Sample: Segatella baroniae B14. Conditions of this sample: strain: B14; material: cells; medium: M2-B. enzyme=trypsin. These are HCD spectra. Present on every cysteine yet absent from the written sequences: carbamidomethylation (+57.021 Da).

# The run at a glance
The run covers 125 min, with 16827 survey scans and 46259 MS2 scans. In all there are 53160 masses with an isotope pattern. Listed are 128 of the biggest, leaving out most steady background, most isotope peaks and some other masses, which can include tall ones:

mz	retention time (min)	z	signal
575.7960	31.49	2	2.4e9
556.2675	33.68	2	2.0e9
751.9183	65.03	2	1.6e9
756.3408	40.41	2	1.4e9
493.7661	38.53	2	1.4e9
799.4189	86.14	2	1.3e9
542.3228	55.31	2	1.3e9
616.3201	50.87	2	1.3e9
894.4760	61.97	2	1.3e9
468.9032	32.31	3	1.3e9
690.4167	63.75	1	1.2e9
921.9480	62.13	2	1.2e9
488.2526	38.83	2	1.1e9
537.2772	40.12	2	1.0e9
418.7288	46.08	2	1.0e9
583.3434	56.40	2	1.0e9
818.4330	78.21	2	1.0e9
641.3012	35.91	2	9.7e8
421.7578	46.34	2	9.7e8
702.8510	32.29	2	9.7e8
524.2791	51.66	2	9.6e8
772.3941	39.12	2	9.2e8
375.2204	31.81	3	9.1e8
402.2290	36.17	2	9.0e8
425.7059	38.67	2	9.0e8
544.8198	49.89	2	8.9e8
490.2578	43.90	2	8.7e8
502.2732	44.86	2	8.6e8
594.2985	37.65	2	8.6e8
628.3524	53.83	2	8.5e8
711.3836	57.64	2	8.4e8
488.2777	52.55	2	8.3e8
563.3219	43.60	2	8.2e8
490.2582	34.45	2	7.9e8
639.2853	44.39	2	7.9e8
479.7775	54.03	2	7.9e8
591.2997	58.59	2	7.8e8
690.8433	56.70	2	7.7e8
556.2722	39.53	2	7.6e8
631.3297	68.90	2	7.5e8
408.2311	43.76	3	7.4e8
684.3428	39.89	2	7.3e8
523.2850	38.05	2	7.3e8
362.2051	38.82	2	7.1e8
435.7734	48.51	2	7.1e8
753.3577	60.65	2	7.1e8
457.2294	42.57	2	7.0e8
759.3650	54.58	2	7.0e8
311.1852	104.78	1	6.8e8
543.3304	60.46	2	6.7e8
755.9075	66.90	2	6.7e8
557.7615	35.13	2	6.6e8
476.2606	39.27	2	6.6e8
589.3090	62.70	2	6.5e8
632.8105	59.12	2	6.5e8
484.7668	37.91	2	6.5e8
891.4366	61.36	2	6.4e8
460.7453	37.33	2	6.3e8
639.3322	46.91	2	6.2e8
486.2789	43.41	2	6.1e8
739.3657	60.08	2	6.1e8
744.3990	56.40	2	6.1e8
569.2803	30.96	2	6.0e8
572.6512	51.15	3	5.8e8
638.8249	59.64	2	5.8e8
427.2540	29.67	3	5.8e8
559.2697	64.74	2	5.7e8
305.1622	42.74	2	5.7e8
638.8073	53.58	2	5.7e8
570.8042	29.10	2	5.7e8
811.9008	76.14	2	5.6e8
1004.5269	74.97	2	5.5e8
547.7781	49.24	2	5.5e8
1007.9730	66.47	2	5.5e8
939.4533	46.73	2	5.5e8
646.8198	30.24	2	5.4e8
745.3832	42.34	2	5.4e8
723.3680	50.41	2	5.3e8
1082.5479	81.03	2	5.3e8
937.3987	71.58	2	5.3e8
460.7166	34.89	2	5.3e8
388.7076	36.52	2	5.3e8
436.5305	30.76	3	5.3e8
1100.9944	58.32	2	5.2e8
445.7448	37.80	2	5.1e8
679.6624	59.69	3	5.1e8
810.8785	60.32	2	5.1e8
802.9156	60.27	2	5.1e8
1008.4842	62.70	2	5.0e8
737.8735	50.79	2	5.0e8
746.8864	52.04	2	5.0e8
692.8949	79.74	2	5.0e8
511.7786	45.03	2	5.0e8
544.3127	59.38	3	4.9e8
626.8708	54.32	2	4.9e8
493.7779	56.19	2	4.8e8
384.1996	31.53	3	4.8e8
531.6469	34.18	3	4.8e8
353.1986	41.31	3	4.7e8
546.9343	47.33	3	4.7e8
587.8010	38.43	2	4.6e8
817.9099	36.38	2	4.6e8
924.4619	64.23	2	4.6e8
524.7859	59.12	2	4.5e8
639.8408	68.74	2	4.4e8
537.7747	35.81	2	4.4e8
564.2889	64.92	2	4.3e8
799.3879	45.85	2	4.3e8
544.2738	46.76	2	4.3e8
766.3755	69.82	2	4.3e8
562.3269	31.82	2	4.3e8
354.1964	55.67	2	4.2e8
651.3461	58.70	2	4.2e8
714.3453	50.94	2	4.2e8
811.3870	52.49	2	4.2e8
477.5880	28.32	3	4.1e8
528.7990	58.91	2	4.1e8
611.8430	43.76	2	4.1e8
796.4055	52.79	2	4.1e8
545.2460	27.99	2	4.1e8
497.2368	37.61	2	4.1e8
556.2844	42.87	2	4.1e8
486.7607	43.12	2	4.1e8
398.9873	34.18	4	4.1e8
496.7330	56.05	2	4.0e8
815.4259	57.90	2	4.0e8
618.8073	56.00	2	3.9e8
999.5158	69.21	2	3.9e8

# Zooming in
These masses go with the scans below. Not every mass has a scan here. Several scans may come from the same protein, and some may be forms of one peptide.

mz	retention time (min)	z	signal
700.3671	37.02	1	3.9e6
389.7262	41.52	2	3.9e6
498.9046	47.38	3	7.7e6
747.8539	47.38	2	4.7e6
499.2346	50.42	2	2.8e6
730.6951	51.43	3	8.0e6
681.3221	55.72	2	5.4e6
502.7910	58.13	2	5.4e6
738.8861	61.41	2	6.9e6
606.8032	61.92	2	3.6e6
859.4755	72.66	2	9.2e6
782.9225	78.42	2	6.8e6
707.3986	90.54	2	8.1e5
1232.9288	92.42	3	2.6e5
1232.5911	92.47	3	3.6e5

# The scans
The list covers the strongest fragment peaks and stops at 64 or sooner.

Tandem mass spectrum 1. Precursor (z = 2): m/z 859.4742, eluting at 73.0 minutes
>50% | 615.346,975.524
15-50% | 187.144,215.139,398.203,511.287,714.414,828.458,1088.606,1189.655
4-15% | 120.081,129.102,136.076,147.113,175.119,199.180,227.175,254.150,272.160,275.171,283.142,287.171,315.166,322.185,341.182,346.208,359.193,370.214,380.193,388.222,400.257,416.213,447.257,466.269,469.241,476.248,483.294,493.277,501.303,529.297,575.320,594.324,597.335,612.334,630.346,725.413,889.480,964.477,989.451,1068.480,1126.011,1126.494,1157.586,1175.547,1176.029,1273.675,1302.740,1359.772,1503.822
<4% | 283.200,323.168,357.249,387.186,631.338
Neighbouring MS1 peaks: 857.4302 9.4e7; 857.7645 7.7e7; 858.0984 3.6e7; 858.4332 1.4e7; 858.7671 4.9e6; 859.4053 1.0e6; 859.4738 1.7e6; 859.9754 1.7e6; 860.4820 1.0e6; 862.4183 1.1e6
What each peak is: 120.081 immonium F, 129.102 y1-H2O, 147.113 y1, 187.144 a2, 215.139 b2, 254.150 b3-H2O, 272.160 b3, 275.171 y3, 315.166 int LGSG, 341.182 b4-H2O, 346.208 y4, 359.193 b4, 398.203 b5-H2O, 416.213 b5, 447.257 y5, 469.241 int PATAGA, 476.248 int TIFN, 501.303 a6, 511.287 b6-H2O, 529.297 b6, 597.335 y7-H2O, 612.334 b7-H2O, 615.346 y7, 630.346 b7, 714.414 y8, 725.413 b8-H2O, 828.458 y9, 975.524 y10, 1088.606 y11, 1189.655 y12, 1302.740 y13, 1359.772 y14, 1503.822 y16
Assignment: TLGSGITIFNVPATAGAK [secure, 99%]
Source protein: Putative TonB-dependent outer membrane receptor protein (PBR_1092, D8E003, Segatella baroniae)

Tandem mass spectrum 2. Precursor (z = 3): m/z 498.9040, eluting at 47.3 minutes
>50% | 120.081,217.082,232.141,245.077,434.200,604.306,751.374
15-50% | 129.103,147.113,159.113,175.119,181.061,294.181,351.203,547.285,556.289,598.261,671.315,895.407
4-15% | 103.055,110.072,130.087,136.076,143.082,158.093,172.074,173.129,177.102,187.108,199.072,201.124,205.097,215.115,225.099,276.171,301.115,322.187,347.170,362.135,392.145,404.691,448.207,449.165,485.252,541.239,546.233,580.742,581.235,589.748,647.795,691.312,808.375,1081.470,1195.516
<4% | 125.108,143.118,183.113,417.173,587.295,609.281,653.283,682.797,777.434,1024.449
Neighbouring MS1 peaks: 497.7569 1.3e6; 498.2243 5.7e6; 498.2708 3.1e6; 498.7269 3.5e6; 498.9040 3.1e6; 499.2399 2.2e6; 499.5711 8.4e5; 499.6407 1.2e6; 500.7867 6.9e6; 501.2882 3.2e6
What each peak is: 110.072 immonium H, 120.081 immonium F, 136.076 immonium Y, 158.093 y1-NH3, 173.129 a2, 175.119 y1, 183.113 b2-H2O, 201.124 b2, 301.115 int NGE, 322.187 y2, 404.691 y6^2+, 448.207 y7^2+, 485.252 y3, 541.239 y9^2+, 556.289 y4, 589.748 y10-NH3^2+, 598.261 y10^2+, 647.795 y11^2+, 671.315 y5, 682.797 y12-NH3^2+, 691.312 y12^2+, 808.375 y6, 895.407 y7, 1024.449 y8, 1081.470 y9, 1195.516 y10
Assignment: LSVNGESHDAYFR [secure, 99%]
Source protein: Putative TonB-dependent outer membrane receptor protein (PBR_1092, D8E003, Segatella baroniae)
Probable second peptide in the scan: DEFGISDGR (2+), giving 232.141 y2, 245.077 b2, 347.170 y3, 392.145 b3, 434.200 y4, 449.165 b4, 547.285 y5, 604.306 y6, 751.374 y7

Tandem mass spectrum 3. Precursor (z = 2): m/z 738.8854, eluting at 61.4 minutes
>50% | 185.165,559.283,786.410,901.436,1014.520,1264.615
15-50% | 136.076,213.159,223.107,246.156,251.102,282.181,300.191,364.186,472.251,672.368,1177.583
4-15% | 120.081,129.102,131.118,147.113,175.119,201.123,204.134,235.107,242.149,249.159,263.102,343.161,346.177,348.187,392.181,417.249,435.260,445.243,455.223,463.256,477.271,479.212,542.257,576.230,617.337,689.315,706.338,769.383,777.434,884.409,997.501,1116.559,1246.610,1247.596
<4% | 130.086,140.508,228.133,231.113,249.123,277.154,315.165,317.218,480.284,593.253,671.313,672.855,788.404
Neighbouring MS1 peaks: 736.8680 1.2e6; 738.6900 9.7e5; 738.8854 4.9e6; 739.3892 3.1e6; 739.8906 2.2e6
What each peak is: 136.076 immonium Y, 175.119 y1, 185.165 a2, 201.123 int IS, 213.159 b2, 223.107 int SY-CO, 228.133 int NI, 246.156 y2, 249.159 int YL-CO, 251.102 int SY, 277.154 int YL, 282.181 b3-H2O, 300.191 b3, 315.165 int NIS, 343.161 int LDN, 346.177 int ISY-H2O, 364.186 int ISY, 392.181 int YLD, 435.260 a4, 445.243 b4-H2O, 455.223 y4-NH3, 463.256 b4, 472.251 y4, 477.271 int ISYL, 479.212 int SYLD, 542.257 y5-NH3, 559.283 y5, 672.368 y6, 769.383 y7-NH3, 786.410 y7, 884.409 y8-NH3, 901.436 y8, 997.501 y9-NH3, 1014.520 y9, 1177.583 y10, 1246.610 y11-H2O, 1247.596 y11-NH3, 1264.615 y11
Assignment: VISYLDNISPEAR [secure, 99%]
Source protein: Shikimate dehydrogenase (aroE, D8DWU7, Segatella baroniae)

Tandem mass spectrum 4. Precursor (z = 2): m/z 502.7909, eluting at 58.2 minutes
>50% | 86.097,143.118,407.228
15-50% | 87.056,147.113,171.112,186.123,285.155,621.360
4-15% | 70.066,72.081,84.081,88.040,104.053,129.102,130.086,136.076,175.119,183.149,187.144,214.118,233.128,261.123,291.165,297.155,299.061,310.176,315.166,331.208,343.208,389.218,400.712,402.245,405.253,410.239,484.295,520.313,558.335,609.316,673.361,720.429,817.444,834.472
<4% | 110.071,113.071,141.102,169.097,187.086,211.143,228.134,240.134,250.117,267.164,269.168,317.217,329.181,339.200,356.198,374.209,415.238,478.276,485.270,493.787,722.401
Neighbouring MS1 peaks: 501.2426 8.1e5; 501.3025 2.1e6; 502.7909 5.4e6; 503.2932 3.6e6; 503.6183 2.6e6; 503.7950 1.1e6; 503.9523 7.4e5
What each peak is: 70.066 immonium P, 72.081 immonium V, 84.081 immonium K-NH3, 86.097 immonium L/I, 87.056 immonium N, 129.102 y1-H2O, 130.086 y1-NH3, 136.076 immonium Y, 143.118 a2, 147.113 y1, 171.112 b2, 183.149 int IP-CO, 186.123 int NV-CO, 211.143 int IP, 214.118 int NV, 228.134 int LN, 233.128 int PY-CO, 261.123 int PY, 285.155 b3, 297.155 int NVT-H2O, 310.176 y2, 315.166 int NVT, 374.209 int IPY, 389.218 y3-H2O, 407.228 y3, 485.270 b5, 493.787 precursor-H2O^2+, 520.313 y4, 621.360 y5, 720.429 y6, 817.444 y7-NH3, 834.472 y7
Assignment: GLNVTIPYK [secure, 99%]
Source protein: Shikimate dehydrogenase (aroE, D8DWU7, Segatella baroniae)
Probable second peptide in the scan: VIHQMIIDGVAGVR (3+), giving 175.119 y1, 331.208 y3, 402.245 y4, 478.276 b4, 558.335 y6, 609.316 b5, 673.361 y7, 722.401 b6

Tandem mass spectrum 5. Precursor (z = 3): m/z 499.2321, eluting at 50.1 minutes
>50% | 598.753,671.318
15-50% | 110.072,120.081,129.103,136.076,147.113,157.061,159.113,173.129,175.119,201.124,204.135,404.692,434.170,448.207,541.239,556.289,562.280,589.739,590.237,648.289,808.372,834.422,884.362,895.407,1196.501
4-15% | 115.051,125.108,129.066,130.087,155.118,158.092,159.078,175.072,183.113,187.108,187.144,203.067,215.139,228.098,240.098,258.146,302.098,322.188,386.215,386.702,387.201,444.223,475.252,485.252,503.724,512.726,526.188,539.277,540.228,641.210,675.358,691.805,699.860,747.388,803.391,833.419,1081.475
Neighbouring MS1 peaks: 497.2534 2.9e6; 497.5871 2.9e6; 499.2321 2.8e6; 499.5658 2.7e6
Against scan 2, the neutral mass is about 0.98 Da heavier. Shared peaks include that scan's y4, y5, y6, y6^2+, y7, y7^2+, y9 and y9^2+. Moved by the same mass, divided by the ion's charge: scan 2's y10 to 1196.501, y10^2+ to 598.753, y11^2+ to 648.289, y12^2+ to 691.805.
What each peak is: 110.072 immonium H, 120.081 immonium F, 136.076 immonium Y, 158.092 y1-NH3, 159.113 int SV-CO, 173.129 a2, 175.119 y1, 183.113 b2-H2O, 187.108 int SV, 201.124 b2, 302.098 int N(deam)GE, 322.188 y2, 404.692 y6^2+, 448.207 y7^2+, 485.252 y3, 503.724 y8-H2O^2+, 512.726 y8^2+, 541.239 y9^2+, 556.289 y4, 590.237 y10-NH3^2+, 598.753 y10^2+, 648.289 y11^2+, 671.318 y5, 691.805 y12^2+, 808.372 y6, 895.407 y7, 1081.475 y9, 1196.501 y10
Assignment: LSVN(deam)GESHDAYFR [secure, 99%]
Source protein: Putative TonB-dependent outer membrane receptor protein (PBR_1092, D8E003, Segatella baroniae)

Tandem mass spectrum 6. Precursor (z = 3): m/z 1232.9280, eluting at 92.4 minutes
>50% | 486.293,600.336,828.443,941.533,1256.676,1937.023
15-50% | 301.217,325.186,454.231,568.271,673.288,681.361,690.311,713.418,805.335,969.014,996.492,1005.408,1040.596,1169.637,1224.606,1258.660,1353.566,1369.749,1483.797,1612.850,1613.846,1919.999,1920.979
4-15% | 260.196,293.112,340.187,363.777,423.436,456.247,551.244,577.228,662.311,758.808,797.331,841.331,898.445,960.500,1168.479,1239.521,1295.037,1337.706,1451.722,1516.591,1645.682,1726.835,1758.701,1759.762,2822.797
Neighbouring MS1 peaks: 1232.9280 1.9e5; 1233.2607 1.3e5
What each peak is: 260.196 y2, 293.112 int EY, 325.186 int IPN, 340.187 int EIP, 454.231 int EIPN, 456.247 int LDLN, 486.293 y4, 568.271 int PNIEN, 577.228 b5, 600.336 y5, 662.311 a6, 673.288 b6-NH3, 681.361 int PNIENL, 690.311 b6, 713.418 y6, 805.335 b7, 828.443 y7, 941.533 y8, 960.500 y17-NH3^2+, 969.014 y17^2+, 1005.408 b9, 1040.596 y9, 1168.479 b10, 1169.637 y10, 1239.521 b11, 1256.676 y11, 1353.566 b12, 1369.749 y12, 1483.797 y13, 1612.850 y14, 1613.846 y14 isotope, 1645.682 b14, 1919.999 y17-NH3, 1937.023 y17
Assignment: FADENIDAEYANYEIPNIENLSEVLDLNPELK picked at isotope +2 [secure, 99%]
Source protein: Shikimate dehydrogenase (aroE, D8DWU7, Segatella baroniae)

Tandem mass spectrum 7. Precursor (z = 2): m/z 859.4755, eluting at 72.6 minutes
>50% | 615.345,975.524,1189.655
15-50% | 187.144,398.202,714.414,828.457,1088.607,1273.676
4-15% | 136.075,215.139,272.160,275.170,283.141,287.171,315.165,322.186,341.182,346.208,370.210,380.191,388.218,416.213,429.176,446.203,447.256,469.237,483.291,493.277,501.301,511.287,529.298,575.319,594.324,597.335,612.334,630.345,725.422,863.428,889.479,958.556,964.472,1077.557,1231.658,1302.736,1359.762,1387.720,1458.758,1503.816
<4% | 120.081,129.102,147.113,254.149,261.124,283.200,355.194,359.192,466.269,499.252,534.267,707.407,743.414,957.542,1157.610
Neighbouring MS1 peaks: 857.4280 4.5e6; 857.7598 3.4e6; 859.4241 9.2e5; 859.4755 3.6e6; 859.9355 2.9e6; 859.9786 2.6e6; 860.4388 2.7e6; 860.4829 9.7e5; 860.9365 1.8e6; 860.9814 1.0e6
The same precursor as scan 1 and at about the same time. Recurring here: scan 1's y8, y9, y10, y11, y12, y13, y14 and y16.
What each peak is: 120.081 immonium F, 129.102 y1-H2O, 147.113 y1, 187.144 a2, 215.139 b2, 254.149 b3-H2O, 272.160 b3, 275.170 y3, 315.165 int LGSG, 341.182 b4-H2O, 346.208 y4, 359.192 b4, 388.218 a5, 398.202 b5-H2O, 416.213 b5, 447.256 y5, 469.237 int PATAGA, 501.301 a6, 511.287 b6-H2O, 529.298 b6, 597.335 y7-H2O, 612.334 b7-H2O, 615.345 y7, 630.345 b7, 714.414 y8, 725.422 b8-H2O, 828.457 y9, 975.524 y10, 1088.607 y11, 1189.655 y12, 1302.736 y13, 1359.762 y14, 1503.816 y16
Assignment: TLGSGITIFNVPATAGAK [secure, 99%]
Source protein: Putative TonB-dependent outer membrane receptor protein (PBR_1092, D8E003, Segatella baroniae)
Probable second peptide in the scan: YPANPVLTSEIPDFR (2+), giving 261.124 b2, 322.186 y2, 446.203 b4, 534.267 y4, 863.428 y7, 964.472 y8, 1077.557 y9, 1273.676 y11, 1387.720 y12, 1458.758 y13

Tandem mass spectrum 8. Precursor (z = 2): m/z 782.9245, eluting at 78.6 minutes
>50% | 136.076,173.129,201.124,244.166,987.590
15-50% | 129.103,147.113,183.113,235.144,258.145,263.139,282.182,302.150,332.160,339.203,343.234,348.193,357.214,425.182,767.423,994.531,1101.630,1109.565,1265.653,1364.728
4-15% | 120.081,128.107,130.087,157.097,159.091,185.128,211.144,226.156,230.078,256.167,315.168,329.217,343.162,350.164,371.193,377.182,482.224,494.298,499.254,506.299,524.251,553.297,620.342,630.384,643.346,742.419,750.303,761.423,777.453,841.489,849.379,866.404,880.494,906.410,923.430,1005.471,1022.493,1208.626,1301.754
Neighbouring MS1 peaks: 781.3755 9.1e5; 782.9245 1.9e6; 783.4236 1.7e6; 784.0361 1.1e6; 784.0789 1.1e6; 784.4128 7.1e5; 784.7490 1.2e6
What each peak is: 120.081 immonium F, 129.103 y1-H2O, 130.087 y1-NH3, 136.076 immonium Y, 147.113 y1, 157.097 int VG, 173.129 a2, 183.113 b2-H2O, 201.124 b2, 226.156 y2-H2O, 230.078 int DN, 235.144 int YV-CO, 244.166 y2, 256.167 int VGV, 258.145 int TVG, 263.139 int YV, 282.182 b3-H2O, 329.217 a4, 339.203 b4-H2O, 343.162 int DNI, 343.234 y3, 357.214 b4, 371.193 int VGVD, 377.182 int NYV, 425.182 int FNY, 506.299 y4, 524.251 int FNYV, 553.297 b6-H2O, 620.342 y5, 880.494 y7, 994.531 y8, 1109.565 y9, 1208.626 y10, 1265.653 y11, 1364.728 y12
Assignment: VTVGVDNIFNYVPK [secure, 99%]
Source protein: Putative TonB-dependent outer membrane receptor protein (PBR_1092, D8E003, Segatella baroniae)

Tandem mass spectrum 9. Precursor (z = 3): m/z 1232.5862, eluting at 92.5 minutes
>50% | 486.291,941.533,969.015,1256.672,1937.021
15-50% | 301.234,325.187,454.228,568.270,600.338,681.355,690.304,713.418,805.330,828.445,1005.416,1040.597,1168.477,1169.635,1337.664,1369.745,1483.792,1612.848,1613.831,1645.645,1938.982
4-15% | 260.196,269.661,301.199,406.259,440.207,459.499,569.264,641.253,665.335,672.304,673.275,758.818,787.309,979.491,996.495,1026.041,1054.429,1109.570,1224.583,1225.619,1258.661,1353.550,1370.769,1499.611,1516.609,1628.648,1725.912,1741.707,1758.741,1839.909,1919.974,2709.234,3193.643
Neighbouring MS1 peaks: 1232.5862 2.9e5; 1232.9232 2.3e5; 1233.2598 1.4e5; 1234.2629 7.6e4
What each peak is: 260.196 y2, 325.187 int IPN, 454.228 int EIPN, 486.291 y4, 568.270 int PNIEN, 600.338 y5, 672.304 b6-H2O, 673.275 b6-NH3, 681.355 int PNIENL, 690.304 b6, 713.418 y6, 805.330 b7, 828.445 y7, 941.533 y8, 969.015 y17^2+, 1005.416 b9, 1040.597 y9, 1168.477 b10, 1169.635 y10, 1256.672 y11, 1353.550 b12, 1369.745 y12, 1483.792 y13, 1499.611 b13-NH3, 1516.609 b13, 1612.848 y14, 1628.648 b14-NH3, 1645.645 b14, 1725.912 y15, 1741.707 b15-NH3, 1758.741 b15, 1919.974 y17-NH3, 1937.021 y17
Assignment: FADENIDAEYANYEIPNIENLSEVLDLNPELK picked at isotope +1 [secure, 98%]
Source protein: Shikimate dehydrogenase (aroE, D8DWU7, Segatella baroniae)

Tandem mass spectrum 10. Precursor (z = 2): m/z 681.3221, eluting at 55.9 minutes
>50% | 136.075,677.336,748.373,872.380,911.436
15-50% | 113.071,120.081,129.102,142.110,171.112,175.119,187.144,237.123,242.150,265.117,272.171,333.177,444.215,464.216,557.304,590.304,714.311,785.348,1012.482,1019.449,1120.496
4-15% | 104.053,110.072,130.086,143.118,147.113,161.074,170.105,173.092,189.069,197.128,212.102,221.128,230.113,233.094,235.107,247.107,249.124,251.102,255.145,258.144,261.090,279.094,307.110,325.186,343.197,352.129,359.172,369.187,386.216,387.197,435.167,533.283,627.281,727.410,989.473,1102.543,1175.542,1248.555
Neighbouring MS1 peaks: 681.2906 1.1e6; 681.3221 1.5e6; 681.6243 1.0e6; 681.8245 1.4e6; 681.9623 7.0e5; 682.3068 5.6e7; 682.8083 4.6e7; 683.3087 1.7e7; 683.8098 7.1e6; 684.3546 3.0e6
What each peak is: 104.053 immonium M, 120.081 immonium F, 129.102 y1-H2O, 130.086 y1-NH3, 136.075 immonium Y, 143.118 a2, 147.113 y1, 171.112 b2, 212.102 int GAT-H2O, 230.113 int GAT, 242.150 b3, 258.144 y2-H2O, 325.186 b4-H2O, 333.177 y3, 343.197 b4, 464.216 y4, 627.281 y5, 714.311 y6, 785.348 y7, 872.380 y8, 1019.449 y9, 1120.496 y10, 1248.555 y12
Assignment: LGATFSASYMGEK [secure, 99%]
Source protein: Putative TonB-dependent outer membrane receptor protein (PBR_1092, D8E003, Segatella baroniae)
Probable second peptide in the scan: GMYTYASGFNPR (2+), giving 175.119 y1, 189.069 b2, 272.171 y2, 352.129 b3, 386.216 y3, 533.283 y4, 590.304 y5, 677.336 y6, 748.373 y7, 911.436 y8, 1012.482 y9, 1175.542 y10

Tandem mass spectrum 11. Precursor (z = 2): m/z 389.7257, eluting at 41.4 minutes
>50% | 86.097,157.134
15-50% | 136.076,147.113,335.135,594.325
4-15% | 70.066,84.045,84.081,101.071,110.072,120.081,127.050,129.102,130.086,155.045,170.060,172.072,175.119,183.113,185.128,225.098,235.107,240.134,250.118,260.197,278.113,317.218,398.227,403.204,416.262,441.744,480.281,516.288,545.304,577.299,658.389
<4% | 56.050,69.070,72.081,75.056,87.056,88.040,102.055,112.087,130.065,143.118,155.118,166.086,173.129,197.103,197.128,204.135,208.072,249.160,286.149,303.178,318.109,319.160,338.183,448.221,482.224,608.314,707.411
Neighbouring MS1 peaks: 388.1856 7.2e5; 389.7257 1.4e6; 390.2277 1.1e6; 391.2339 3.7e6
What each peak is: 84.081 immonium K-NH3, 86.097 immonium L/I, 87.056 immonium N, 129.102 y1-H2O, 130.086 y1-NH3, 136.076 immonium Y, 147.113 y1, 157.134 a2, 185.128 b2, 250.118 int NY-CO, 260.197 y2, 278.113 int NY, 317.218 y3, 335.135 int NYG, 448.221 int INYG, 480.281 y4, 577.299 y5-NH3, 594.325 y5, 707.411 y6
Assignment: AINYGLK [secure, 99%]
Source protein: Shikimate dehydrogenase (aroE, D8DWU7, Segatella baroniae)

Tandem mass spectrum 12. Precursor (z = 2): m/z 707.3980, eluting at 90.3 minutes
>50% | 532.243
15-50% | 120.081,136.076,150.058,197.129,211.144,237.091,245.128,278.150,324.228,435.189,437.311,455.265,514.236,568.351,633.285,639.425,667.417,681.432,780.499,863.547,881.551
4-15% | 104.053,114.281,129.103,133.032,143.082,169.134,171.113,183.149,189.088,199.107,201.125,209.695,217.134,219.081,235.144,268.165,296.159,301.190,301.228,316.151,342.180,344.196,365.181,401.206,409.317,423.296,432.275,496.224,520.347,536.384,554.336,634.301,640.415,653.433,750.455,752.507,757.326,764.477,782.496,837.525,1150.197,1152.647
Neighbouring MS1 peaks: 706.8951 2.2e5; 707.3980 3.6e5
What each peak is: no ion series assigned
Assignment: not identified

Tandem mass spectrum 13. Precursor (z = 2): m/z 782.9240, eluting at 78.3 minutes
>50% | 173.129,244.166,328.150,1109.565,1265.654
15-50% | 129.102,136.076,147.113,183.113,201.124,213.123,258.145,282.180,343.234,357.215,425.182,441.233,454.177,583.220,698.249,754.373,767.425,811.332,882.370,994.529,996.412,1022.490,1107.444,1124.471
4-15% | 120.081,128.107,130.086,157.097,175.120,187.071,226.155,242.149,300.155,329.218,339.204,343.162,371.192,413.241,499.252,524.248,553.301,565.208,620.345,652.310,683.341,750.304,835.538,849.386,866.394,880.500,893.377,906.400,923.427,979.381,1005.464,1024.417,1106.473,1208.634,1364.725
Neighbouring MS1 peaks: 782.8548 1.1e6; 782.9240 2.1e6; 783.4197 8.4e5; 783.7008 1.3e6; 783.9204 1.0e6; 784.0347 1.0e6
Same precursor as scan 8 and at about the same time. Shared peaks include that scan's y3, y5, y7, y8, y9, y10, y11 and y12.
What each peak is: 120.081 immonium F, 129.102 y1-H2O, 130.086 y1-NH3, 136.076 immonium Y, 147.113 y1, 157.097 int VG, 173.129 a2, 183.113 b2-H2O, 201.124 b2, 226.155 y2-H2O, 244.166 y2, 258.145 int TVG, 282.180 b3-H2O, 329.218 a4, 339.204 b4-H2O, 343.162 int DNI, 343.234 y3, 357.215 b4, 371.192 int VGVD, 425.182 int FNY, 524.248 int FNYV, 553.301 b6-H2O, 620.345 y5, 880.500 y7, 994.529 y8, 1109.565 y9, 1208.634 y10, 1265.654 y11, 1364.725 y12
Assignment: VTVGVDNIFNYVPK [secure, 99%]
Source protein: Putative TonB-dependent outer membrane receptor protein (PBR_1092, D8E003, Segatella baroniae)

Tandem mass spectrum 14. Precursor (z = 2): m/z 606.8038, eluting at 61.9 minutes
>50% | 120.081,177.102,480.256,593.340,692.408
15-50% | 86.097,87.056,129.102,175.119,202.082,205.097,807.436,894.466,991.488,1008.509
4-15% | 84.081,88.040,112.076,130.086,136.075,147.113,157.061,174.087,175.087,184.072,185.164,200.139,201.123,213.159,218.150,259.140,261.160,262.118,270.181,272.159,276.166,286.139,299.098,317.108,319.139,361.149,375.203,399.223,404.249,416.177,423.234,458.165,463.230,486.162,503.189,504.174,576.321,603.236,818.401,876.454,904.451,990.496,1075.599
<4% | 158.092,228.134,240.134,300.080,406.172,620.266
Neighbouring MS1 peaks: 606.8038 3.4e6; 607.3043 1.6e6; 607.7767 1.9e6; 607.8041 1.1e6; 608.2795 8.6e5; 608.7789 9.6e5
What each peak is: 86.097 immonium L/I, 87.056 immonium N, 88.040 immonium D, 120.081 immonium F, 158.092 y1-NH3, 174.087 int NS-CO, 175.119 y1, 177.102 a2, 184.072 int NS-H2O, 185.164 int VI-CO, 202.082 int NS, 205.097 b2, 213.159 int VI, 259.140 y2-NH3, 262.118 int FN, 270.181 int VIG, 276.166 y2, 299.098 int NSD-H2O, 317.108 int NSD, 319.139 b3, 406.172 b4, 416.177 int NSDV, 423.234 y3, 463.230 y4-NH3, 480.256 y4, 503.189 b5-H2O, 504.174 b5-NH3, 593.340 y5, 603.236 b6-NH3, 620.266 b6, 692.408 y6, 807.436 y7, 876.454 y8-H2O, 894.466 y8, 990.496 y9-H2O, 991.488 y9-NH3, 1008.509 y9
Assignment: GFNSDVIGFTR [secure, 99%]
Source protein: Shikimate dehydrogenase (aroE, D8DWU7, Segatella baroniae)

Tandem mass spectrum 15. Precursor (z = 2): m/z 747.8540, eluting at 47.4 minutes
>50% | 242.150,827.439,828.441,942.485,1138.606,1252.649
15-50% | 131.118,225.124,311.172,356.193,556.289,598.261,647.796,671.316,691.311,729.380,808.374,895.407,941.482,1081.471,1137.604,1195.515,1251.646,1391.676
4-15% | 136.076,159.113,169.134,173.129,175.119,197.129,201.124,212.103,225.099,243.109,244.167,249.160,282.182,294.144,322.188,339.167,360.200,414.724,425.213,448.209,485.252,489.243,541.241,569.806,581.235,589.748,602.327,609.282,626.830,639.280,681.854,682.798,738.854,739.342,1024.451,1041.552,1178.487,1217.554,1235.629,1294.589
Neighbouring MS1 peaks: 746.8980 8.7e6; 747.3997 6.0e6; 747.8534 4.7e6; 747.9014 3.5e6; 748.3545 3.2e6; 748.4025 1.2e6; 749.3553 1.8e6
The same neutral mass as scan 2, at another charge and at about the same time. Shared peaks include that scan's y7^2+, y8, y9, y9^2+, y10, y10^2+, y11^2+ and y12^2+.
What each peak is: 136.076 immonium Y, 173.129 a2, 175.119 y1, 201.124 b2, 282.182 b3-H2O, 322.188 y2, 448.209 y7^2+, 485.252 y3, 541.241 y9^2+, 556.289 y4, 589.748 y10-NH3^2+, 598.261 y10^2+, 639.280 y11-NH3^2+, 647.796 y11^2+, 671.316 y5, 682.798 y12-NH3^2+, 691.311 y12^2+, 738.854 precursor-H2O^2+, 739.342 precursor-NH3^2+, 808.374 y6, 895.407 y7, 1024.451 y8, 1081.471 y9, 1178.487 y10-NH3, 1195.515 y10, 1294.589 y11
Assignment: LSVNGESHDAYFR [secure, 99%]
Source protein: Putative TonB-dependent outer membrane receptor protein (PBR_1092, D8E003, Segatella baroniae)
Probable second peptide in the scan: IQNPVNPQLEANR (2+), giving 242.150 b2, 356.193 b3, 360.200 y3, 489.243 y4, 602.327 y5, 827.439 y7, 941.482 y8, 1137.604 y10, 1251.646 y11

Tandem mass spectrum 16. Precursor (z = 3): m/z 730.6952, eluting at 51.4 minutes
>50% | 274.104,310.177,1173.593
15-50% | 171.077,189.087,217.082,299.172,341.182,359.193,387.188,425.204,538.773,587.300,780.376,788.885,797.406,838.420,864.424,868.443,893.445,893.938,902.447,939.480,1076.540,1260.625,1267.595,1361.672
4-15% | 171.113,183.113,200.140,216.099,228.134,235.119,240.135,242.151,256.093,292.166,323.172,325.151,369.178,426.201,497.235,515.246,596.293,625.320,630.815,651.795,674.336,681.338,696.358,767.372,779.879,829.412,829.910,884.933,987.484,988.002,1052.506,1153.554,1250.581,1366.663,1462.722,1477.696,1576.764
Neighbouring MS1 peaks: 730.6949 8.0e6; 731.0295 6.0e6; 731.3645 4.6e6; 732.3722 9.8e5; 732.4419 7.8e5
What each peak is: 171.113 int GI, 189.087 a2, 200.140 int QV-CO, 216.099 int NT, 217.082 b2, 228.134 int QV, 235.119 int PH, 242.151 int IQ, 256.093 b3-H2O, 274.104 b3, 292.166 y2-H2O, 299.172 int GIQ, 310.177 y2, 359.193 a4, 369.178 b4-H2O, 387.188 b4, 425.204 y3, 497.235 b5-H2O, 515.246 b5, 538.773 y10^2+, 587.300 y11^2+, 625.320 y5, 630.815 y12^2+, 681.338 y13^2+, 696.358 y6, 779.879 y15-H2O^2+, 780.376 y7-NH3, 788.885 y15^2+, 797.406 y7, 829.412 b8, 829.910 y16-NH3^2+, 838.420 y16^2+, 868.443 y8, 893.445 y17-H2O^2+, 893.938 y17-NH3^2+, 902.447 y17^2+, 939.480 y9, 1076.540 y10, 1173.593 y11, 1260.625 y12, 1361.672 y13, 1462.722 y14, 1477.696 b15-NH3, 1576.764 y15
Assignment: TDGIQVNTTSPHAATASLDYK [secure, 99%]
Source protein: Putative TonB-dependent outer membrane receptor protein (PBR_1092, D8E003, Segatella baroniae)

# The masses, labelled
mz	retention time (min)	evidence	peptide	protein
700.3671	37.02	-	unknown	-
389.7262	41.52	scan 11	AINYGLK	aroE
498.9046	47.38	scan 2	LSVNGESHDAYFR	Putative TonB-dependent outer membrane receptor protein (D8E003)
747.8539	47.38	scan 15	LSVNGESHDAYFR	Putative TonB-dependent outer membrane receptor protein (D8E003)
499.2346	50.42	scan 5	LSVN(deam)GESHDAYFR	Putative TonB-dependent outer membrane receptor protein (D8E003)
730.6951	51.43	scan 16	TDGIQVNTTSPHAATASLDYK	Putative TonB-dependent outer membrane receptor protein (D8E003)
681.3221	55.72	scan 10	LGATFSASYMGEK	Putative TonB-dependent outer membrane receptor protein (D8E003)
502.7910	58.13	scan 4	GLNVTIPYK	aroE
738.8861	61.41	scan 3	VISYLDNISPEAR	aroE
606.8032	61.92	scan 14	GFNSDVIGFTR	aroE
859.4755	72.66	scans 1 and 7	TLGSGITIFNVPATAGAK	Putative TonB-dependent outer membrane receptor protein (D8E003)
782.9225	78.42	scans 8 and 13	VTVGVDNIFNYVPK	Putative TonB-dependent outer membrane receptor protein (D8E003)
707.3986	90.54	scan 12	unknown	-
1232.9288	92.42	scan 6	FADENIDAEYANYEIPNIENLSEVLDLNPELK picked at isotope +2	aroE
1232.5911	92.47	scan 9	FADENIDAEYANYEIPNIENLSEVLDLNPELK picked at isotope +1	aroE

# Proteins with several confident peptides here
- Scans 1, 2, 5, 7, 8, 10, 13, 15 and 16: 5 peptides of Putative TonB-dependent outer membrane receptor protein (PBR_1092, D8E003, Segatella baroniae). These scans cover residues 650-670, 678-690, 698-710 and 733-764 of its 784 residues.
- Scans 3, 4, 6, 9, 11 and 14: 5 peptides of Shikimate dehydrogenase (aroE, D8DWU7, Segatella baroniae). These scans cover residues 24-64, 67-79, 100-110 and 134-140 of its 250 residues.